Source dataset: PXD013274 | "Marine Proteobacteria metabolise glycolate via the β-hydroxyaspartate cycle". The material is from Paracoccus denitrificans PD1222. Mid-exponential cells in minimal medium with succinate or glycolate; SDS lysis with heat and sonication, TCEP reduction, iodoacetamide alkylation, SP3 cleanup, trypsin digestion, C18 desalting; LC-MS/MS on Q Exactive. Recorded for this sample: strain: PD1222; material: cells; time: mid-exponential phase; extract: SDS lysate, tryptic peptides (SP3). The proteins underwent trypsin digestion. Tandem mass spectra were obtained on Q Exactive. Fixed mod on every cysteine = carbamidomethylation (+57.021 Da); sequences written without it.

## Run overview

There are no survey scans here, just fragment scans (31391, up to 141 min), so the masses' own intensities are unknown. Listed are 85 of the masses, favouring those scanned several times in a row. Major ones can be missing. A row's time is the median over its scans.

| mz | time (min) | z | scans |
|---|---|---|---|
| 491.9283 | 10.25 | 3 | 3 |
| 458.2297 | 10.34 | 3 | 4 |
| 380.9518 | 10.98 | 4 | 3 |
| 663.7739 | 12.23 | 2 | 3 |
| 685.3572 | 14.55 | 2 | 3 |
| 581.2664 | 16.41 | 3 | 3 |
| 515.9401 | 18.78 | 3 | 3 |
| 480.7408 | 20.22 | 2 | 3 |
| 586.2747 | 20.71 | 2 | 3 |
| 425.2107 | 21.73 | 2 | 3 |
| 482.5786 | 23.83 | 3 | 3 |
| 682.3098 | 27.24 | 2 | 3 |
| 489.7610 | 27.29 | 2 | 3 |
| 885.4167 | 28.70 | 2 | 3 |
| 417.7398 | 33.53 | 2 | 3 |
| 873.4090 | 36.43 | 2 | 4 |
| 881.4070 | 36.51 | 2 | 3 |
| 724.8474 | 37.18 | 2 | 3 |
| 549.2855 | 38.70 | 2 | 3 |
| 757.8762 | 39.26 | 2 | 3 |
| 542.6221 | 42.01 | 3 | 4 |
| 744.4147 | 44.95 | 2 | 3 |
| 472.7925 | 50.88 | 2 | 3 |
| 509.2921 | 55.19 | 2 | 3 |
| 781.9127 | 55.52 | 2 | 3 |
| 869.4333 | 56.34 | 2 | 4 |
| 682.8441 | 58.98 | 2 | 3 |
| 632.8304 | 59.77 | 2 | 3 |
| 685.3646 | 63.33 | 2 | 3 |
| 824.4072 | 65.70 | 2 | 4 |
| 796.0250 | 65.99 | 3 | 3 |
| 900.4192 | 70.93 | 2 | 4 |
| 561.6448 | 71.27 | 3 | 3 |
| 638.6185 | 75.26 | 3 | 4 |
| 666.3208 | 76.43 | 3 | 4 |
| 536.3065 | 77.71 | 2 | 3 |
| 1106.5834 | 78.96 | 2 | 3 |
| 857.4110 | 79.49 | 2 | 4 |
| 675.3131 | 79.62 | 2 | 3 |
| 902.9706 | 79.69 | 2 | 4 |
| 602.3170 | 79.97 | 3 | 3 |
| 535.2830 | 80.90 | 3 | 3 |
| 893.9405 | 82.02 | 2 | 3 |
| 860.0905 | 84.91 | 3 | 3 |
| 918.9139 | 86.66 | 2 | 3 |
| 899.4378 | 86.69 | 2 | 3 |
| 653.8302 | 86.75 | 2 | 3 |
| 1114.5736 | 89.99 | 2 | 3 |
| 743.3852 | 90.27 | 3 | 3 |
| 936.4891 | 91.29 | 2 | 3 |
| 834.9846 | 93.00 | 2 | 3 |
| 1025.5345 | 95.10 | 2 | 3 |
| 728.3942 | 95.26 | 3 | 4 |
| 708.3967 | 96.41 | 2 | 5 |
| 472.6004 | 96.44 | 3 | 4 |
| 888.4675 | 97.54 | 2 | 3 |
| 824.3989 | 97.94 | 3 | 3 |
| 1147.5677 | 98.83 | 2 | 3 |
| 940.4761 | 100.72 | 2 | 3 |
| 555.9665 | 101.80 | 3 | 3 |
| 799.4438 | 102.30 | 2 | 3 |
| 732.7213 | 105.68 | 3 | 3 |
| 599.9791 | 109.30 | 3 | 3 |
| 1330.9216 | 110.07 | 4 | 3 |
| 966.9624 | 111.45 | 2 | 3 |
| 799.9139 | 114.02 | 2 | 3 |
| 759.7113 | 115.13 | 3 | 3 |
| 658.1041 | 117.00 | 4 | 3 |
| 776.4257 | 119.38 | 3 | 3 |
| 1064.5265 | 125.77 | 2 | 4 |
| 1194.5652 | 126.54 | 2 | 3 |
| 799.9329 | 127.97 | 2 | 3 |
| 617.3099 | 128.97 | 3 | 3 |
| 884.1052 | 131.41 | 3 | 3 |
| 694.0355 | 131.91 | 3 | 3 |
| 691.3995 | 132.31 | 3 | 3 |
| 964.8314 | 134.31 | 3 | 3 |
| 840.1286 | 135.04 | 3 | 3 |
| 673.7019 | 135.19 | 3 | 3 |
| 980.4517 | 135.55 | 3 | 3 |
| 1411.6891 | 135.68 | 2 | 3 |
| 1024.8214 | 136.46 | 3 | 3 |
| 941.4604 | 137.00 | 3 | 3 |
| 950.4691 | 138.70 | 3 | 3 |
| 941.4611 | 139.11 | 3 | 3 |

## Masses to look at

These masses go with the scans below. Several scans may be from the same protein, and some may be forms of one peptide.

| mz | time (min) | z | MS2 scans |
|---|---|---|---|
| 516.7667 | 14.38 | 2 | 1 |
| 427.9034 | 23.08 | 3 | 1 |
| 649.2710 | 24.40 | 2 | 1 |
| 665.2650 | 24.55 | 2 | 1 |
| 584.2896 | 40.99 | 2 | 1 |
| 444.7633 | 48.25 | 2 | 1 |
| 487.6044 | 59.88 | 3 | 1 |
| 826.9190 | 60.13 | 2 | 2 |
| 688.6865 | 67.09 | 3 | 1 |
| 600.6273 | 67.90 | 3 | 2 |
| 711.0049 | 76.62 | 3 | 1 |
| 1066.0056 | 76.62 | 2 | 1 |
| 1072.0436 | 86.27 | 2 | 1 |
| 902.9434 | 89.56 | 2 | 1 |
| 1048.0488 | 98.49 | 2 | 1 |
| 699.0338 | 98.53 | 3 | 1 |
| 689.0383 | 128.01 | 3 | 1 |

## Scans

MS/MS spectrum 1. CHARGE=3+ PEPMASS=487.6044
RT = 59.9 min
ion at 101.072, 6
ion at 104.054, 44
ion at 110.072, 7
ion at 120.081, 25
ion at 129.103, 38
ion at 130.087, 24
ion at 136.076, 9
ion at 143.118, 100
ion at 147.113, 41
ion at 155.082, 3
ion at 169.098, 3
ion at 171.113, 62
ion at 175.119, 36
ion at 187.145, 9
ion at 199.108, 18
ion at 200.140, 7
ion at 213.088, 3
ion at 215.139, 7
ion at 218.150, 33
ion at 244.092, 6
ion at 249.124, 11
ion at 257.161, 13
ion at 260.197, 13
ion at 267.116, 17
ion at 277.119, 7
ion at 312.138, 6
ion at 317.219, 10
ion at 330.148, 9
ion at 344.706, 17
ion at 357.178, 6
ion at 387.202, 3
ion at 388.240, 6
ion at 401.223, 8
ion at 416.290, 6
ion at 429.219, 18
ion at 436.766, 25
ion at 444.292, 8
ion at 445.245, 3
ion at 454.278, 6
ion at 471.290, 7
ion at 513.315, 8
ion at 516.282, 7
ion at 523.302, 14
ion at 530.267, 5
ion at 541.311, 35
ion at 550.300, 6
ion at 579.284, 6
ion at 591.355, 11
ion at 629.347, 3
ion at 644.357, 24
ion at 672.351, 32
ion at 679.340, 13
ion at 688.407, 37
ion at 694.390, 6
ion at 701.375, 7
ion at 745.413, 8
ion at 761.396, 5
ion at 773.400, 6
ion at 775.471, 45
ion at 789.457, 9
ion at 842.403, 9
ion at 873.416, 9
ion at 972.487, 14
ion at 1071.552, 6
Sequences that fit:
  RPLSSMTPTMVLK [almost certain]
Protein: Glutathione hydrolase proenzyme (Pden_0660, A1AZS8)
Ions assigned: 104.05: M immonium | 129.10: y1-H2O+ | 130.09: y1-NH3+ | 147.11: y1+ | 175.12: b3-H2O++ | 260.20: y2+ | 312.14: int. MTP-H2O | 330.15: int. MTP | 344.71: y6++ | 387.20: b7++ | 429.22: int. PTMV | 445.25: int. TMVL | 454.28: b4+ | 513.32: a5+ | 523.30: b5-H2O+ | 541.31: b5+ | 591.36: y5+ | 644.36: a6+ | 672.35: b6+ | 688.41: y6+ | 773.40: b7+ | 789.46: y7+

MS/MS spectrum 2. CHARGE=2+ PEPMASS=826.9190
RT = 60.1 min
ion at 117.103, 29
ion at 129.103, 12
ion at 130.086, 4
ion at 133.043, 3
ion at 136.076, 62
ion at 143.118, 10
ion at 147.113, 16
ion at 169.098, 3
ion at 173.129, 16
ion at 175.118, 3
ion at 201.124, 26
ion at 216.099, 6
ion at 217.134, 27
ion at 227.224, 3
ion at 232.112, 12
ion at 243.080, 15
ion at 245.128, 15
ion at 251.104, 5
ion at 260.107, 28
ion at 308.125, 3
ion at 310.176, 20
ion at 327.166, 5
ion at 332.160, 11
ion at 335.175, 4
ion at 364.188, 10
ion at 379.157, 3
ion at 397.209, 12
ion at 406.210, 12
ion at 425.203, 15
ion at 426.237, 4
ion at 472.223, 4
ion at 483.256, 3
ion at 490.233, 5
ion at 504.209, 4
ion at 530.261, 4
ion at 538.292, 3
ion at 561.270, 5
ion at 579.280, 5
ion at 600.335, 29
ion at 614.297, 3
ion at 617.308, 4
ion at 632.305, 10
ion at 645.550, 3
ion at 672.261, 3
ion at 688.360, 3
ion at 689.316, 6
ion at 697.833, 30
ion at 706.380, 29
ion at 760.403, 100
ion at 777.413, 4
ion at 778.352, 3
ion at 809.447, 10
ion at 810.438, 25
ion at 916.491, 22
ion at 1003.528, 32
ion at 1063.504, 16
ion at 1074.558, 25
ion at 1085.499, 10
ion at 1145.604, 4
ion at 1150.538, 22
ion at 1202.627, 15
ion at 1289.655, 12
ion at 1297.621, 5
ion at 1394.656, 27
Sequences that fit:
  SLYSGAASGVPGTVAGMK [almost certain]
Protein: Glutathione hydrolase proenzyme (Pden_0660, A1AZS8)
Ions assigned: 129.10: y1-H2O+ | 130.09: y1-NH3+ | 136.08: Y immonium | 147.11: y1+ | 173.13: a2+ | 201.12: b2+ | 216.10: int. SGA | 251.10: int. YS | 308.13: int. YSG | 335.18: y3+ | 364.19: b3+ | 406.21: y4+ | 426.24: int. PGTVA | 483.26: int. PGTVAG | 490.23: b5-H2O+ | 561.27: b6-H2O+ | 579.28: b6+ | 632.31: b7-H2O+ | 760.40: y8+ | 916.49: y10+ | 1003.53: y11+ | 1074.56: y12+ | 1145.60: y13+ | 1202.63: y14+ | 1289.66: y15+
Another precursor seems to contribute: VCPFSGDNAPAIDYK (2+, m/z 827.38): 260.11: b2+ | 310.18: y2+ | 425.20: y3+ | 538.29: y4+ | 706.38: y6+ | 777.41: y7+ | 1063.50: y10+ | 1150.54: y11+ | 1394.66: y13+

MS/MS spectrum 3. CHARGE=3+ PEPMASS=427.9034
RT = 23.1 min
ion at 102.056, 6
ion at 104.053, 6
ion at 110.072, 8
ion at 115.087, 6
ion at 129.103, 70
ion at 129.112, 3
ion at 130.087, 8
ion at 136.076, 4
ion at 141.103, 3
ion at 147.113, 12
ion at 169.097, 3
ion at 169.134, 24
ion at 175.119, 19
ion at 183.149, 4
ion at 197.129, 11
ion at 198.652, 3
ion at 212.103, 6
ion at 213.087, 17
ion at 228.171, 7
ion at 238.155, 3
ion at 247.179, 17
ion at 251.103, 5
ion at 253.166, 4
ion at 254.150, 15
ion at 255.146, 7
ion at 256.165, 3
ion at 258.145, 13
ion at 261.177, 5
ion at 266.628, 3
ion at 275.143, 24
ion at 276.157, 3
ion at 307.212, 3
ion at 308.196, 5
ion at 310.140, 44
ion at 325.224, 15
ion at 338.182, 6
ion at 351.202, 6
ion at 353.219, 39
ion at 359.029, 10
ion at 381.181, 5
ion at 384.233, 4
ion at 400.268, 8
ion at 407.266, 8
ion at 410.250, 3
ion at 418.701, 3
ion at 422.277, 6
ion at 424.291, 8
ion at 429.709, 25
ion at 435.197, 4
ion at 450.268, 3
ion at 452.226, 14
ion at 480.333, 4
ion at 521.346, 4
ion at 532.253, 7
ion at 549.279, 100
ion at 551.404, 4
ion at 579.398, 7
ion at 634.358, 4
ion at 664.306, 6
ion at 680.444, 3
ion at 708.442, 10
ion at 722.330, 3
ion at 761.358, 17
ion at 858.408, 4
Sequences that fit:
  VKPVPPDPNYR [almost certain]
Protein: Murein endopeptidase, Metallo peptidase, MEROPS family M74 (Pden_2659, A1B5F2)
Ions assigned: 129.11: R immonium | 136.08: Y immonium | 169.13: int. PV-CO | 175.12: y1+ | 197.13: int. PV | 212.10: int. PN | 213.09: int. PD | 228.17: b2+ | 261.18: b5++ | 266.63: y4-NH3++ | 275.14: y4++ | 307.21: b3-H2O+ | 308.20: b3-NH3+ | 310.14: int. PPD | 325.22: b3+ | 338.18: y2+ | 381.18: y6++ | 407.27: b4-NH3+ | 422.28: int. KPVP | 424.29: b4+ | 429.71: y7++ | 435.20: y3-NH3+ | 452.23: y3+ | 521.35: b5+ | 532.25: y4-NH3+ | 549.28: y4+ | 664.31: y5+ | 761.36: y6+ | 858.41: y7+

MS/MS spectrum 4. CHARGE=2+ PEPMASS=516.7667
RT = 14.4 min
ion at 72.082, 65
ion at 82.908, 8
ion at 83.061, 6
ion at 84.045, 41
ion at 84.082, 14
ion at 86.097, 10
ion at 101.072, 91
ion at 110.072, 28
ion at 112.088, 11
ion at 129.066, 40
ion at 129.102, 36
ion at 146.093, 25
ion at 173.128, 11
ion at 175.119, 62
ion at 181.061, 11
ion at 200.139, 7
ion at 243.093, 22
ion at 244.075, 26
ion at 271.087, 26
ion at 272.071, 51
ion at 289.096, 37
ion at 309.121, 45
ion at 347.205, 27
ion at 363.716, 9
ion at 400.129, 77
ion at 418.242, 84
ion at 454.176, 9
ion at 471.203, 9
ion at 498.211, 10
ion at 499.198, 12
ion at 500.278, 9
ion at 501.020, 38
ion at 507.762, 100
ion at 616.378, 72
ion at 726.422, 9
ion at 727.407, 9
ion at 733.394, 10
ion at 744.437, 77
Sequences that fit:
  QCQVVATAR [almost certain]
Protein: Murein endopeptidase, Metallo peptidase, MEROPS family M74 (Pden_2659, A1B5F2)
Ions assigned: 72.08: V immonium | 84.05: Q-NH3 immonium | 101.07: a1+ | 112.09: R-NH3 immonium | 175.12: y1+ | 271.09: b2-H2O+ | 272.07: b2-NH3+ | 289.10: b2+ | 347.21: y3+ | 363.72: y7-H2O++ | 400.13: b3-NH3+ | 418.24: y4+ | 498.21: b4-H2O+ | 499.20: b4-NH3+ | 507.76: p-H2O++ | 616.38: y6+ | 726.42: y7-H2O+ | 727.41: y7-NH3+ | 744.44: y7+

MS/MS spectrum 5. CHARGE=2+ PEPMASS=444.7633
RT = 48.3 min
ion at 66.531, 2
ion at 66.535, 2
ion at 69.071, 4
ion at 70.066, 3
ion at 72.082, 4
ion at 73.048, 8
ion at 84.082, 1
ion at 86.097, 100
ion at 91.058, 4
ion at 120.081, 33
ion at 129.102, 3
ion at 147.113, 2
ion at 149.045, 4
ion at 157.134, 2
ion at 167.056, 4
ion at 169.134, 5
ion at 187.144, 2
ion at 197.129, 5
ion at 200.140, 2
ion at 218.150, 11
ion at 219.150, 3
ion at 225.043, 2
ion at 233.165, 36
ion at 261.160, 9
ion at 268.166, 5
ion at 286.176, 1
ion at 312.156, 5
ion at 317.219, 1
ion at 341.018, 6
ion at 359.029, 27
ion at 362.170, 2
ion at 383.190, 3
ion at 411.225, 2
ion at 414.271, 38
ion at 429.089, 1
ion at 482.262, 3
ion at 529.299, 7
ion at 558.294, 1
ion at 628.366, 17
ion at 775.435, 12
Sequences that fit:
  IFVDPVAK [almost certain]
Protein: Murein endopeptidase, Metallo peptidase, MEROPS family M74 (Pden_2659, A1B5F2)
Ions assigned: 70.07: P immonium | 72.08: V immonium | 84.08: K-NH3 immonium | 86.10: L/I immonium | 120.08: F immonium | 129.10: y1-H2O+ | 147.11: y1+ | 169.13: int. PV-CO | 197.13: int. PV | 200.14: y2-H2O+ | 218.15: y2+ | 233.17: a2+ | 261.16: b2+ | 268.17: int. PVA | 312.16: int. VDP | 317.22: y3+ | 362.17: int. FVD | 383.19: int. DPVA | 411.23: int. VDPV | 414.27: y4+ | 529.30: y5+ | 628.37: y6+ | 775.44: y7+

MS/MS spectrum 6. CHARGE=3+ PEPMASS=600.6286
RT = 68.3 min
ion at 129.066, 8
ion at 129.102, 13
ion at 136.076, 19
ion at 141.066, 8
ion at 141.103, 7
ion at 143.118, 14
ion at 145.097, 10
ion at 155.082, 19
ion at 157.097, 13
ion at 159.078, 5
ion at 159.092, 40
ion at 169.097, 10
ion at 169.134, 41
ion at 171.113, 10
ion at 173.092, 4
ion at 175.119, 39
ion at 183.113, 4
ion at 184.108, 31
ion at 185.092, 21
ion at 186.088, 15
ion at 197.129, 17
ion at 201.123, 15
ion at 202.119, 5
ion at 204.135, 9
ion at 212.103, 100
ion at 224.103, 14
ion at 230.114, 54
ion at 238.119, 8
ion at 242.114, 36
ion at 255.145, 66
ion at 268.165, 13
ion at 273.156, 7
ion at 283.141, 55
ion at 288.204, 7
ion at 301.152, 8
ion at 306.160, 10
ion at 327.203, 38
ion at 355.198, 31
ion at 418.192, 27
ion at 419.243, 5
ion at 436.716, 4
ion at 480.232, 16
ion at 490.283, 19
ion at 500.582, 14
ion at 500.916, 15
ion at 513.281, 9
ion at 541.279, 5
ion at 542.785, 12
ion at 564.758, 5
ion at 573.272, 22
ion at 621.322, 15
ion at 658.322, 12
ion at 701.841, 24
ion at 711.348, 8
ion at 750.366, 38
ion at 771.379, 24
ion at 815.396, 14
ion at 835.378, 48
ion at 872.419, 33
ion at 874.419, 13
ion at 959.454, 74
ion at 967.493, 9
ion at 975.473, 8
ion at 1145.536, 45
Sequences that fit:
  AGTAPSGLWSGGHMAIMR [almost certain]
Protein: Murein endopeptidase, Metallo peptidase, MEROPS family M74 (Pden_2659, A1B5F2)
Ions assigned: 129.07: b2+ | 141.07: int. GT-H2O | 141.10: int. AP-CO | 143.12: int. GL-CO | 145.10: int. TA-CO | 155.08: int. TA-H2O | 157.10: int. PS-CO | 159.08: int. GT | 159.09: W immonium | 169.10: int. AP | 171.11: int. GL | 173.09: int. TA | 175.12: y1+ | 185.09: int. PS | 202.12: a3+ | 212.10: b3-H2O+ | 224.10: int. PSG-H2O | 230.11: b3+ | 242.11: int. PSG | 273.16: a4+ | 283.14: b4-H2O+ | 301.15: b4+ | 306.16: y2+ | 355.20: int. PSGL | 419.24: y3+ | 436.72: y8++ | 480.23: y9++ | 490.28: y4+ | 541.28: int. PSGLW | 564.76: y10-NH3++ | 573.27: y10++ | 621.32: y5+ | 658.32: y12++ | 701.84: y13++ | 750.37: y14++ | 815.40: y7+ | 872.42: y8+ | 959.45: y9+ | 1145.54: y10+

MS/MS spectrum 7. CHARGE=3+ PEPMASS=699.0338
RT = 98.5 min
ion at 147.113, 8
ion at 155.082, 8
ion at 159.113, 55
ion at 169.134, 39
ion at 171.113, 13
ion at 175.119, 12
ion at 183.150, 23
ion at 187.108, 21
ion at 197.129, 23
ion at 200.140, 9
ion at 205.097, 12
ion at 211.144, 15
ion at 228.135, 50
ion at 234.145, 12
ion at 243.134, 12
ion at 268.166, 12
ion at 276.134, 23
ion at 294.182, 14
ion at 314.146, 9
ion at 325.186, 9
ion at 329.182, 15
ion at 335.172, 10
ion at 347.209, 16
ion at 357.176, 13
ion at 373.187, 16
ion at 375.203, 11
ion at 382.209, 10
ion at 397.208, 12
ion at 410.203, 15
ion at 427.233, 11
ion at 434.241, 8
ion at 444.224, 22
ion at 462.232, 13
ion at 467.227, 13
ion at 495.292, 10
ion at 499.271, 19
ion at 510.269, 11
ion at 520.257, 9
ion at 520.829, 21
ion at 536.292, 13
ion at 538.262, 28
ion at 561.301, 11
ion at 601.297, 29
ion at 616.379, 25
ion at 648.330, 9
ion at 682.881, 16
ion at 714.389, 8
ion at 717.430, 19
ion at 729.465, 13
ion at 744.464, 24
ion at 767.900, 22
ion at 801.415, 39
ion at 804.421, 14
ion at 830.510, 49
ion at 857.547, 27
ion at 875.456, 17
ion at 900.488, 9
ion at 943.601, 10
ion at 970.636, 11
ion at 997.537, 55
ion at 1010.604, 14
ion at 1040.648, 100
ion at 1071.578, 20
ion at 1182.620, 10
Sequences that fit:
  SVFGAVPGPTGGAPVSIGFYSK [almost certain]
Protein: Murein endopeptidase, Metallo peptidase, MEROPS family M74 (Pden_2659, A1B5F2)
Ions assigned: 147.11: y1+ | 159.11: a2+ | 187.11: b2+ | 234.15: y2+ | 268.17: int. AVP | 276.13: int. FGA | 325.19: int. GAVP | 373.19: b4-H2O+ | 375.20: int. VFGA | 397.21: y3+ | 410.20: int. PGPTG | 434.24: a5+ | 444.22: b5-H2O+ | 462.23: b5+ | 467.23: int. PGPTGG | 499.27: y9++ | 561.30: b6+ | 601.30: y5+ | 714.39: y6+ | 767.90: y16++ | 801.42: y7+ | 900.49: y8+ | 997.54: y9+ | 1182.62: y12+
Another precursor seems to contribute: GGLEPITISQIIR (2+, m/z 698.91): 175.12: y1+ | 228.14: b3+ | 357.18: b4+ | 616.38: y5+ | 729.47: y6+ | 830.51: y7+ | 943.60: y8+ | 1040.65: y9+

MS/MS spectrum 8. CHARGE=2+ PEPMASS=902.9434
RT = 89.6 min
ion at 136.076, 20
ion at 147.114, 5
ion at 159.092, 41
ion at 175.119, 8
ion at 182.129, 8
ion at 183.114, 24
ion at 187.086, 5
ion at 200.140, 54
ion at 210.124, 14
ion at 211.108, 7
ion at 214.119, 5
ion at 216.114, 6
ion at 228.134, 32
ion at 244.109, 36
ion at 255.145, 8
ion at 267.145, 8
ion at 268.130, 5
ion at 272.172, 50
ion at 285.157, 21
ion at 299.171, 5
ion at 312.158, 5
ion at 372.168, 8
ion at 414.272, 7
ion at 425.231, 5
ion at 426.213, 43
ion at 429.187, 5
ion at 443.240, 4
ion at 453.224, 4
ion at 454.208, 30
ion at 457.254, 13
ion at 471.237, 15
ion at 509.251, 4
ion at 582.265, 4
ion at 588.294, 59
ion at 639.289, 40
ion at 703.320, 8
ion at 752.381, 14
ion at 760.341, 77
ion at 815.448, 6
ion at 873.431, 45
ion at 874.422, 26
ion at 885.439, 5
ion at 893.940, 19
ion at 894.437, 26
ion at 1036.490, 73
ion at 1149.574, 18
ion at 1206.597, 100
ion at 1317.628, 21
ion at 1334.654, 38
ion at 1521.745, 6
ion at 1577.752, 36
Sequences that fit:
  QVGWQGLYIGDMGQPR [almost certain]
Protein: Murein endopeptidase, Metallo peptidase, MEROPS family M74 (Pden_2659, A1B5F2)
Ions assigned: 136.08: Y immonium | 159.09: W immonium | 175.12: y1+ | 200.14: a2+ | 210.12: b2-H2O+ | 211.11: b2-NH3+ | 216.11: int. GW-CO | 228.13: b2+ | 244.11: int. GW | 255.15: y2-NH3+ | 267.15: b3-H2O+ | 268.13: b3-NH3+ | 272.17: y2+ | 285.16: b3+ | 299.17: int. QGL | 372.17: int. GWQ | 429.19: int. GWQG | 443.24: a4+ | 453.22: b4-H2O+ | 454.21: b4-NH3+ | 457.25: y4+ | 471.24: b4+ | 582.27: b5-NH3+ | 588.29: y5+ | 639.29: b6-NH3+ | 703.32: y6+ | 752.38: b7-NH3+ | 760.34: y7+ | 873.43: y8+ | 893.94: p-H2O++ | 894.44: p-NH3++ | 1036.49: y9+ | 1149.57: y10+ | 1206.60: y11+ | 1317.63: y12-NH3+ | 1334.65: y12+ | 1577.75: y14+

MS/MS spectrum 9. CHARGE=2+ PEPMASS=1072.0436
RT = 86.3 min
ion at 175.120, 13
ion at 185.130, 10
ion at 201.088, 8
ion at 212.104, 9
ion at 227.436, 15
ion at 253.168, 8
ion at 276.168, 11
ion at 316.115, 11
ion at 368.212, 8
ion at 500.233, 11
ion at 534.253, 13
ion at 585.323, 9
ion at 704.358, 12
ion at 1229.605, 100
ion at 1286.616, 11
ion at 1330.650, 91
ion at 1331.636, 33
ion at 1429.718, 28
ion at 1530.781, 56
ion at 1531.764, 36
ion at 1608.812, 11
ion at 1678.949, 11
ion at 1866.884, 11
Sequences that fit:
  LAEEGITVTPELADSIEAER [highly likely]
Protein: Glutathione hydrolase proenzyme (Pden_0660, A1AZS8)
Ions assigned: 175.12: y1+ | 185.13: b2+ | 201.09: int. AE | 316.12: int. EEG | 500.23: b5+ | 704.36: y6+ | 1229.61: y11+ | 1330.65: y12+ | 1429.72: y13+ | 1530.78: y14+

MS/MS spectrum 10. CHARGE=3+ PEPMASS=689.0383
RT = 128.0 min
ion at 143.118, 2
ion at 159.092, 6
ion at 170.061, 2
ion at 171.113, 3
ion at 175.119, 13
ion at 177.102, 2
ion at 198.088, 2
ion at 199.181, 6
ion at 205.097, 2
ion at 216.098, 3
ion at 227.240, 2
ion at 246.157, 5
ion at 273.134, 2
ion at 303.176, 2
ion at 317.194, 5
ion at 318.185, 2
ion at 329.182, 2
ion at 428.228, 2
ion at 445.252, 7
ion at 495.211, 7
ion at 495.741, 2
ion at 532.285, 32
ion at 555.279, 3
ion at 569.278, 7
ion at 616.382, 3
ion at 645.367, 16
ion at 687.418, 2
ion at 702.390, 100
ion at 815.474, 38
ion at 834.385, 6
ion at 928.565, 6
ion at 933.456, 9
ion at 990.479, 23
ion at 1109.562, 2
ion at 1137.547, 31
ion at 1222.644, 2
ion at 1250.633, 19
Sequences that fit:
  NWGHPELVGFLIGLSQAAR [almost certain]
Protein: Murein endopeptidase, Metallo peptidase, MEROPS family M74 (Pden_2659, A1B5F2)
Ions assigned: 143.12: int. IG-CO | 159.09: W immonium | 171.11: int. IG | 175.12: y1+ | 177.10: int. GF-CO | 198.09: int. SQ-H2O | 205.10: int. GF | 216.10: int. SQ | 246.16: y2+ | 273.13: a2+ | 317.19: y3+ | 329.18: int. LSQ | 428.23: y4-NH3+ | 445.25: y4+ | 495.21: b4+ | 495.74: b9++ | 532.29: y5+ | 569.28: b10++ | 645.37: y6+ | 702.39: y7+ | 815.47: y8+ | 834.39: b7+ | 928.57: y9+ | 933.46: b8+ | 990.48: b9+ | 1137.55: b10+ | 1222.64: a11+ | 1250.63: b11+

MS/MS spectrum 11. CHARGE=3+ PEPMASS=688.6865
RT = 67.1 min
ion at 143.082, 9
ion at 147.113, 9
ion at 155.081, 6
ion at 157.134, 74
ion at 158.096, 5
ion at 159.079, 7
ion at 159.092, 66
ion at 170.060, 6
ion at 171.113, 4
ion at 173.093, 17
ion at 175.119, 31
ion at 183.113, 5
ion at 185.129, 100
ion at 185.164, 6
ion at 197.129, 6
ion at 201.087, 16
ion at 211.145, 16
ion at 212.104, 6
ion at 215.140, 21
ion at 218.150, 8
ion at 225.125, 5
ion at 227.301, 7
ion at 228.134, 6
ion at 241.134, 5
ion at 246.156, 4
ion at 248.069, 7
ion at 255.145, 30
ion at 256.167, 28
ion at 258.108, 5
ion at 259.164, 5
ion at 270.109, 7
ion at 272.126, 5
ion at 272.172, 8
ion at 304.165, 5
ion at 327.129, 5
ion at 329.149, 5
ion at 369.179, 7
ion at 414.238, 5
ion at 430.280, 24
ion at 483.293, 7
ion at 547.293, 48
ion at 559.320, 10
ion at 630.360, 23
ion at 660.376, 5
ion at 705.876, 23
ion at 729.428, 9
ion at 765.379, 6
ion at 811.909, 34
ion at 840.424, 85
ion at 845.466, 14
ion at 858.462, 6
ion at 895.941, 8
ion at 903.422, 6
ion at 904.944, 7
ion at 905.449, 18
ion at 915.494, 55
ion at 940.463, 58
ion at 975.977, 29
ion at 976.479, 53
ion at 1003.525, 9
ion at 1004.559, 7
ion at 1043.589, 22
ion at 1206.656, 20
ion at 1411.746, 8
Sequences that fit:
  IAAEGPDGFYKGEVAEAIAR [almost certain]
Protein: Glutathione hydrolase proenzyme (Pden_0660, A1AZS8)
Ions assigned: 143.08: int. AA | 155.08: int. GP | 157.13: a2+ | 171.11: int. VA | 173.09: int. AE-CO | 175.12: y1+ | 185.13: b2+ | 201.09: int. AE | 246.16: y2+ | 256.17: b3+ | 258.11: int. AEG | 270.11: int. GPD | 272.13: int. AAE | 327.13: int. GPDG | 329.15: int. AAEG | 414.24: int. KGEV | 430.28: y4+ | 559.32: y5+ | 630.36: y6+ | 705.88: y13++ | 729.43: y7+ | 811.91: y15++ | 840.42: y16++ | 858.46: y8+ | 895.94: y17-H2O++ | 904.94: y17++ | 915.49: y9+ | 940.46: y18++ | 975.98: y19++ | 976.48: y19++ M+1 | 1043.59: y10+ | 1206.66: y11+

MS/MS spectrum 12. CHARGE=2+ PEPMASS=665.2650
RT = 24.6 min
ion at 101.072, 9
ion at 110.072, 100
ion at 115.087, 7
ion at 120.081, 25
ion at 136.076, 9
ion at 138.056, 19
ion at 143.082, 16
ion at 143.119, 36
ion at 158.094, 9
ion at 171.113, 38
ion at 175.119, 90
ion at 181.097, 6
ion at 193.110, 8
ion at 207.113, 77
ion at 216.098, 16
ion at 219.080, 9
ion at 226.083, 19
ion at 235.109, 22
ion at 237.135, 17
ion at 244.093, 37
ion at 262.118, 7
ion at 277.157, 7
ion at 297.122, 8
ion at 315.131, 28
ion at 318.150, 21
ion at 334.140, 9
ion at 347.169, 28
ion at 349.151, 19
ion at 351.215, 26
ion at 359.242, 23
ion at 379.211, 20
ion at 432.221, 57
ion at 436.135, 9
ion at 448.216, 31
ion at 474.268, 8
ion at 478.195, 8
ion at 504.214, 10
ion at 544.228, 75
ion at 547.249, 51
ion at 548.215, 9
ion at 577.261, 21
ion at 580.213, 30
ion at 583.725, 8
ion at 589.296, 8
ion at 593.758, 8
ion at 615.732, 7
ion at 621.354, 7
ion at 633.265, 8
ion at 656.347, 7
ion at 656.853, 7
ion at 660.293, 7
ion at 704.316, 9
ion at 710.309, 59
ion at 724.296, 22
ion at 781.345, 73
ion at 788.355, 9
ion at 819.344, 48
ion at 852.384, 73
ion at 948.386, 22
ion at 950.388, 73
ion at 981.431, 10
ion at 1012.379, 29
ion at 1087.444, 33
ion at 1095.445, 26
Sequences that fit:
  VAM[Oxidation]CQM[Oxidation]ETGDR [almost certain]
Protein: Murein endopeptidase, Metallo peptidase, MEROPS family M74 (Pden_2659, A1B5F2)
Ions assigned: 101.07: Q immonium | 143.12: a2+ | 158.09: y1-NH3+ | 171.11: b2+ | 175.12: y1+ | 318.15: b3+ | 347.17: y3+ | 436.14: int. M[Oxidation]CQ | 448.22: y4+ | 548.22: y9-CH4SO++ | 577.26: y5+ | 580.21: y9++ | 615.73: y10++ | 633.27: p-CH4SO++ | 660.29: y6-CH4SO+ | 724.30: y6+ | 788.36: y7-CH4SO+ | 948.39: y8-CH4SO+ | 1012.38: y8+

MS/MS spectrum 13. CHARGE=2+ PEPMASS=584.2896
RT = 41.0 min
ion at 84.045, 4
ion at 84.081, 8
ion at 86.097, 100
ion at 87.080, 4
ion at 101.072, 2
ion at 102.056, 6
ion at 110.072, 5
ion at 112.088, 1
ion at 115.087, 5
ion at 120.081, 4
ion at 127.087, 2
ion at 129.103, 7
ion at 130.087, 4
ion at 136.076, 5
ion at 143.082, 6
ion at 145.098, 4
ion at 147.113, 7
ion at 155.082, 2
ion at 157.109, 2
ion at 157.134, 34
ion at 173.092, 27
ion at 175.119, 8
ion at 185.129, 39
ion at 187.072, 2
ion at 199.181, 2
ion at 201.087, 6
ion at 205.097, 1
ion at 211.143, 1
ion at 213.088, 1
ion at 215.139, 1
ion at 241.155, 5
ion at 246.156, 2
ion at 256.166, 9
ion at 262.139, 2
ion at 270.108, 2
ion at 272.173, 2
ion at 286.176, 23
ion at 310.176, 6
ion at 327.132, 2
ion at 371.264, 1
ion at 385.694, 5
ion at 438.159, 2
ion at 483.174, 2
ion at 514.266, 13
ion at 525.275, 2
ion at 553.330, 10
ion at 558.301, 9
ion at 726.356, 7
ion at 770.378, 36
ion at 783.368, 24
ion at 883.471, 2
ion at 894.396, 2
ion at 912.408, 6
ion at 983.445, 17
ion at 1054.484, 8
Against scan 11, this peptide measures about 896.47 Da lighter. Shared peaks include scan 11's b2+ and b3+. Shifted by that mass: that scan's y10+ to 147.11 (y1+ here), y11+ to 310.18 (y2+ here).
Sequences that fit:
  IAAEGPDGFYK [almost certain]
Protein: Glutathione hydrolase proenzyme (Pden_0660, A1AZS8)
Ions assigned: 84.05: E-H2O immonium | 84.08: K-NH3 immonium | 86.10: L/I immonium | 102.06: E immonium | 115.09: int. AA-CO | 120.08: F immonium | 127.09: int. GP-CO | 129.10: y1-H2O+ | 130.09: y1-NH3+ | 136.08: Y immonium | 143.08: int. AA | 147.11: y1+ | 155.08: int. GP | 157.13: a2+ | 173.09: int. AE-CO | 185.13: b2+ | 187.07: int. EG | 201.09: int. AE | 205.10: int. GF | 213.09: int. PD | 256.17: b3+ | 270.11: int. GPD | 310.18: y2+ | 327.13: int. GPDG | 514.27: y4+ | 783.37: y7+ | 894.40: y8-H2O+ | 912.41: y8+ | 983.45: y9+ | 1054.48: y10+

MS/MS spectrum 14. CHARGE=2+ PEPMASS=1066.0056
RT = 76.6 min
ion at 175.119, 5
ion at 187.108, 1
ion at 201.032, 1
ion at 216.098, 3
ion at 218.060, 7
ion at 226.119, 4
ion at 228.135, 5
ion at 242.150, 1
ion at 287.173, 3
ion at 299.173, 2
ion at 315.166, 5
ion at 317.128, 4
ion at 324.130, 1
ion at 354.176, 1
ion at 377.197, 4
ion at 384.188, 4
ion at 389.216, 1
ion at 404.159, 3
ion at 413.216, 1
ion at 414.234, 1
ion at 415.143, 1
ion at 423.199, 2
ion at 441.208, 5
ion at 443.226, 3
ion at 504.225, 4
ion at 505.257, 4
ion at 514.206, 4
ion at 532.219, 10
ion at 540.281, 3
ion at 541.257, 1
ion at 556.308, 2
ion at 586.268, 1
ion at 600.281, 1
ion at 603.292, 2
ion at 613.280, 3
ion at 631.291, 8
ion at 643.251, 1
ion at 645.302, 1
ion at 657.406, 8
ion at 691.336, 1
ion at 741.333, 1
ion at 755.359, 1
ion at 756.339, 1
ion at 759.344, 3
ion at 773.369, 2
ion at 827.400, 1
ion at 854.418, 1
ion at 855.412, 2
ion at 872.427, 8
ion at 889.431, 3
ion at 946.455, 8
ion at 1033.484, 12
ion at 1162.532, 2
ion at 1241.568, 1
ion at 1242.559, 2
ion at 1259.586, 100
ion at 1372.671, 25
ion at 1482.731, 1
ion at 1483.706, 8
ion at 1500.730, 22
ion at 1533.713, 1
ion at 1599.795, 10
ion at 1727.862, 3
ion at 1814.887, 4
Sequences that fit:
  GCVSGAVQLPESGPTWQAMR [almost certain]
Protein: Murein endopeptidase, Metallo peptidase, MEROPS family M74 (Pden_2659, A1B5F2)
Ions assigned: 175.12: y1+ | 187.11: int. VS | 216.10: int. SGA | 218.06: b2+ | 228.14: int. VQ | 242.15: int. QL | 299.17: int. AVQ | 315.17: int. VSGA | 317.13: b3+ | 377.20: y3+ | 404.16: b4+ | 504.23: a6+ | 505.26: y4+ | 514.21: b6-H2O+ | 532.22: b6+ | 603.29: a7+ | 613.28: b7-H2O+ | 631.29: b7+ | 691.34: y5+ | 741.33: b8-H2O+ | 759.34: b8+ | 827.40: y15-NH3++ | 854.42: b9-H2O+ | 855.41: b9-NH3+ | 872.43: b9+ | 889.43: y7+ | 946.46: y8+ | 1033.48: y9+ | 1162.53: y10+ | 1241.57: y11-H2O+ | 1259.59: y11+ | 1372.67: y12+ | 1482.73: y13-H2O+ | 1483.71: y13-NH3+ | 1500.73: y13+ | 1599.80: y14+ | 1727.86: y16+ | 1814.89: y17+

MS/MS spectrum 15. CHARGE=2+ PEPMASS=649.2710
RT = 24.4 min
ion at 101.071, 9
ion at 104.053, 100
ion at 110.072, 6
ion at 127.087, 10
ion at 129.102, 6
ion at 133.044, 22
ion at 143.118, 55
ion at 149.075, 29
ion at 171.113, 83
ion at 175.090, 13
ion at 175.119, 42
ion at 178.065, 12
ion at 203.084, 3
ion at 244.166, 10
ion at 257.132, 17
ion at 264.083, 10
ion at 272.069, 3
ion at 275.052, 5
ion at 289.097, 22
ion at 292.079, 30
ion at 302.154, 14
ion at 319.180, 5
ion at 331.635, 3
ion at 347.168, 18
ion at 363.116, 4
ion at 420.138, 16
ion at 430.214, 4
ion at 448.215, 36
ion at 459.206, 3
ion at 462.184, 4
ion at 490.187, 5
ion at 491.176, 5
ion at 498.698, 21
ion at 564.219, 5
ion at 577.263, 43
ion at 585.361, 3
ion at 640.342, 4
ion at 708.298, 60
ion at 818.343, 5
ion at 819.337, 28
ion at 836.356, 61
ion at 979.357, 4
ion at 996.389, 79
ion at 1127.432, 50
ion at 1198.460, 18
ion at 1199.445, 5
Relative to scan 12, the neutral mass is about 31.99 Da lighter. The peaks in common include that scan's b2+, y1+, y3+, y4+ and y5+. Moved by the same mass, divided by the ion's charge: that scan's y9++ to 564.22.
Sequences that fit:
  VAMCQMETGDR [almost certain]
Protein: Murein endopeptidase, Metallo peptidase, MEROPS family M74 (Pden_2659, A1B5F2)
Ions assigned: 101.07: Q immonium | 104.05: M immonium | 133.04: C(cam) immonium | 143.12: a2+ | 171.11: b2+ | 175.09: int. AM-CO | 175.12: y1+ | 203.08: int. AM | 264.08: int. MC-CO | 289.10: int. CQ | 292.08: int. MC | 302.15: b3+ | 347.17: y3+ | 363.12: int. AMC | 420.14: int. MCQ | 448.22: y4+ | 462.18: b4+ | 490.19: y8-NH3++ | 491.18: int. AMCQ | 498.70: y8++ | 564.22: y9++ | 577.26: y5+ | 708.30: y6+ | 818.34: y7-H2O+ | 819.34: y7-NH3+ | 836.36: y7+ | 979.36: y8-NH3+ | 996.39: y8+ | 1127.43: y9+ | 1198.46: y10+

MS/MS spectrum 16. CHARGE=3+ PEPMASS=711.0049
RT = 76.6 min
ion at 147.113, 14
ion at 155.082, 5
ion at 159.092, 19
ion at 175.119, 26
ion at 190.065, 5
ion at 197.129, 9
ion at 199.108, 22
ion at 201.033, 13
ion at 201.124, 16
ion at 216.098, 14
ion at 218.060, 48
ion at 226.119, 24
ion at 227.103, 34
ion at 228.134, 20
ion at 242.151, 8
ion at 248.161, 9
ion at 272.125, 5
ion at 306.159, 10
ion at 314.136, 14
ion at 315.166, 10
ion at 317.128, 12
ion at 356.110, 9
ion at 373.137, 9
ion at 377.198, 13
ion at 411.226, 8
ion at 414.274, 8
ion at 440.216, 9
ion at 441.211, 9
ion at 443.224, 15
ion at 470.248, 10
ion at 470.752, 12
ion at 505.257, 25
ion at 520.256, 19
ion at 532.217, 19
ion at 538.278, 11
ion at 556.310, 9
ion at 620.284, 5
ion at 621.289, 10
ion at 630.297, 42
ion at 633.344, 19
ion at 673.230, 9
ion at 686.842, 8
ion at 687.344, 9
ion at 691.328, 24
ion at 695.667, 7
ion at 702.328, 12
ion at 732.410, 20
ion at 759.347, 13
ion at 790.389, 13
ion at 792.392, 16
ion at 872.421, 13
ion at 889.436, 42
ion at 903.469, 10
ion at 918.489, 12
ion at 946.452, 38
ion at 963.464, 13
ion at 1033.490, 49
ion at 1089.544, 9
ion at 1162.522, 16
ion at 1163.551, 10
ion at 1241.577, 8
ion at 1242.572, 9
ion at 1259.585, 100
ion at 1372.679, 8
The same neutral mass as scan 14, in a different charge state and at about the same time. Recurring here: scan 14's y4+, y5+, y7+, y8+, y9+, y10+, y11+ and y12+.
Sequences that fit:
  GCVSGAVQLPESGPTWQAMR [almost certain]
Protein: Murein endopeptidase, Metallo peptidase, MEROPS family M74 (Pden_2659, A1B5F2)
Ions assigned: 155.08: int. GP | 159.09: W immonium | 175.12: y1+ | 190.07: a2+ | 199.11: int. PT | 216.10: int. SGA | 218.06: b2+ | 227.10: int. PE | 228.13: int. VQ | 242.15: int. QL | 306.16: y2+ | 314.14: int. PES | 315.17: int. VSGA | 317.13: b3+ | 377.20: y3+ | 505.26: y4+ | 532.22: b6+ | 621.29: y11-H2O++ | 630.30: y11++ | 686.84: y12++ | 687.34: y12++ M+1 | 691.33: y5+ | 759.35: b8+ | 792.39: y6+ | 872.42: b9+ | 889.44: y7+ | 946.45: y8+ | 1033.49: y9+ | 1162.52: y10+ | 1241.58: y11-H2O+ | 1242.57: b13+ | 1259.59: y11+ | 1372.68: y12+

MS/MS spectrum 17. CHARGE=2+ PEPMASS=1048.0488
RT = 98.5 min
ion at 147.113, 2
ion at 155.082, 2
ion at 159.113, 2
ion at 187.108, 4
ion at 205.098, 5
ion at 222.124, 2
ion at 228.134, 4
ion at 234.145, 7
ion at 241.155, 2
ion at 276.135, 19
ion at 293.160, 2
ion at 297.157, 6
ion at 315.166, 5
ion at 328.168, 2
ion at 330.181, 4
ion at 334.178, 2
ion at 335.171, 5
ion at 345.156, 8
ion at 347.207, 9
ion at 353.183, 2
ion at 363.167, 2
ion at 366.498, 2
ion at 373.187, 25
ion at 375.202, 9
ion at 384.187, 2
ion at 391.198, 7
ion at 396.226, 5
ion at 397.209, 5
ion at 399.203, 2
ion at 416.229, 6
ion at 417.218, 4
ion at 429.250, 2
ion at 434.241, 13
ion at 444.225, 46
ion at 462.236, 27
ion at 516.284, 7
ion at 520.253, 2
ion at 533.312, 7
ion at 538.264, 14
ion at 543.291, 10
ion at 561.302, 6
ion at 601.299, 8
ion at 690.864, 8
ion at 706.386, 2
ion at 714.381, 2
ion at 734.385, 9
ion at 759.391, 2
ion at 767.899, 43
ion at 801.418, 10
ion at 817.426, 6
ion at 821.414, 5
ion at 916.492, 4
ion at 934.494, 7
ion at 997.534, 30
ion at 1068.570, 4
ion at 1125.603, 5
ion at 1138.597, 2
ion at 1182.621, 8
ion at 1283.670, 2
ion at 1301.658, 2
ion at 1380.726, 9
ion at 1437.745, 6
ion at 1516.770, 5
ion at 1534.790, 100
The same neutral mass as scan 7, at another charge and at about the same time. Recurring here: scan 7's y2+, y3+, y5+, y6+, y7+, y9+, y12+ and y16++.
Sequences that fit:
  SVFGAVPGPTGGAPVSIGFYSK [almost certain]
Protein: Murein endopeptidase, Metallo peptidase, MEROPS family M74 (Pden_2659, A1B5F2)
Ions assigned: 147.11: y1+ | 155.08: int. PG | 159.11: a2+ | 187.11: b2+ | 205.10: int. FG | 228.13: int. GAV | 234.15: y2+ | 276.14: int. FGA | 334.18: b3+ | 353.18: int. PGPT | 373.19: b4-H2O+ | 375.20: int. VFGA | 384.19: int. PTGGA | 391.20: b4+ | 397.21: y3+ | 434.24: a5+ | 444.23: b5-H2O+ | 462.24: b5+ | 533.31: a6+ | 543.29: b6-H2O+ | 561.30: b6+ | 601.30: y5+ | 690.86: y14++ | 714.38: y6+ | 759.39: y16-NH3++ | 767.90: y16++ | 801.42: y7+ | 817.43: y17++ | 997.53: y9+ | 1068.57: y10+ | 1125.60: y11+ | 1182.62: y12+ | 1283.67: y13+ | 1380.73: y14+ | 1437.75: y15+ | 1516.77: y16-H2O+ | 1534.79: y16+

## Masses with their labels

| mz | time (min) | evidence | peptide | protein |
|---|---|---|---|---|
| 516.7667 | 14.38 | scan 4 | QCQVVATAR | Murein endopeptidase, Metallo peptidase, MEROPS family M74 (A1B5F2) |
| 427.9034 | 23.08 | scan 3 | VKPVPPDPNYR | Murein endopeptidase, Metallo peptidase, MEROPS family M74 (A1B5F2) |
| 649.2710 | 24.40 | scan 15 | VAMCQMETGDR | Murein endopeptidase, Metallo peptidase, MEROPS family M74 (A1B5F2) |
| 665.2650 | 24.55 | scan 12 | VAM[Oxidation]CQM[Oxidation]ETGDR | Murein endopeptidase, Metallo peptidase, MEROPS family M74 (A1B5F2) |
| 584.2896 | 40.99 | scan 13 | IAAEGPDGFYK | Glutathione hydrolase proenzyme (A1AZS8) |
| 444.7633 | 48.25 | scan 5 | IFVDPVAK | Murein endopeptidase, Metallo peptidase, MEROPS family M74 (A1B5F2) |
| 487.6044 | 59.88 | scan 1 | RPLSSMTPTMVLK | Glutathione hydrolase proenzyme (A1AZS8) |
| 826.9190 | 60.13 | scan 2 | SLYSGAASGVPGTVAGMK | Glutathione hydrolase proenzyme (A1AZS8) |
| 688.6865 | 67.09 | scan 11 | IAAEGPDGFYKGEVAEAIAR | Glutathione hydrolase proenzyme (A1AZS8) |
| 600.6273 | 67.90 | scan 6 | AGTAPSGLWSGGHMAIMR | Murein endopeptidase, Metallo peptidase, MEROPS family M74 (A1B5F2) |
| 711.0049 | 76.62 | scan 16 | GCVSGAVQLPESGPTWQAMR | Murein endopeptidase, Metallo peptidase, MEROPS family M74 (A1B5F2) |
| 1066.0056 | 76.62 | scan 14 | GCVSGAVQLPESGPTWQAMR | Murein endopeptidase, Metallo peptidase, MEROPS family M74 (A1B5F2) |
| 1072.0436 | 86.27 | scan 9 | LAEEGITVTPELADSIEAER | Glutathione hydrolase proenzyme (A1AZS8) |
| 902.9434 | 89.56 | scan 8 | QVGWQGLYIGDMGQPR | Murein endopeptidase, Metallo peptidase, MEROPS family M74 (A1B5F2) |
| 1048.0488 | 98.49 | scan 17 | SVFGAVPGPTGGAPVSIGFYSK | Murein endopeptidase, Metallo peptidase, MEROPS family M74 (A1B5F2) |
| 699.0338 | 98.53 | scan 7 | SVFGAVPGPTGGAPVSIGFYSK | Murein endopeptidase, Metallo peptidase, MEROPS family M74 (A1B5F2) |
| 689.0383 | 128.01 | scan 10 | NWGHPELVGFLIGLSQAAR | Murein endopeptidase, Metallo peptidase, MEROPS family M74 (A1B5F2) |

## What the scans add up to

- Scans 1, 2, 9, 11 and 13: 5 peptides of Glutathione hydrolase proenzyme (Pden_0660, A1AZS8). These scans cover residues 137-154, 175-194, 233-252 and 458-470 of its 580 residues.
- Scans 3, 4, 5, 6, 7, 8, 10, 12, 14, 15, 16 and 17: 9 peptides of Murein endopeptidase, Metallo peptidase, MEROPS family M74 (Pden_2659, A1B5F2). These scans cover residues 30-71, 77-111, 157-174, 185-203, 259-269 and 282-290 of its 290 residues.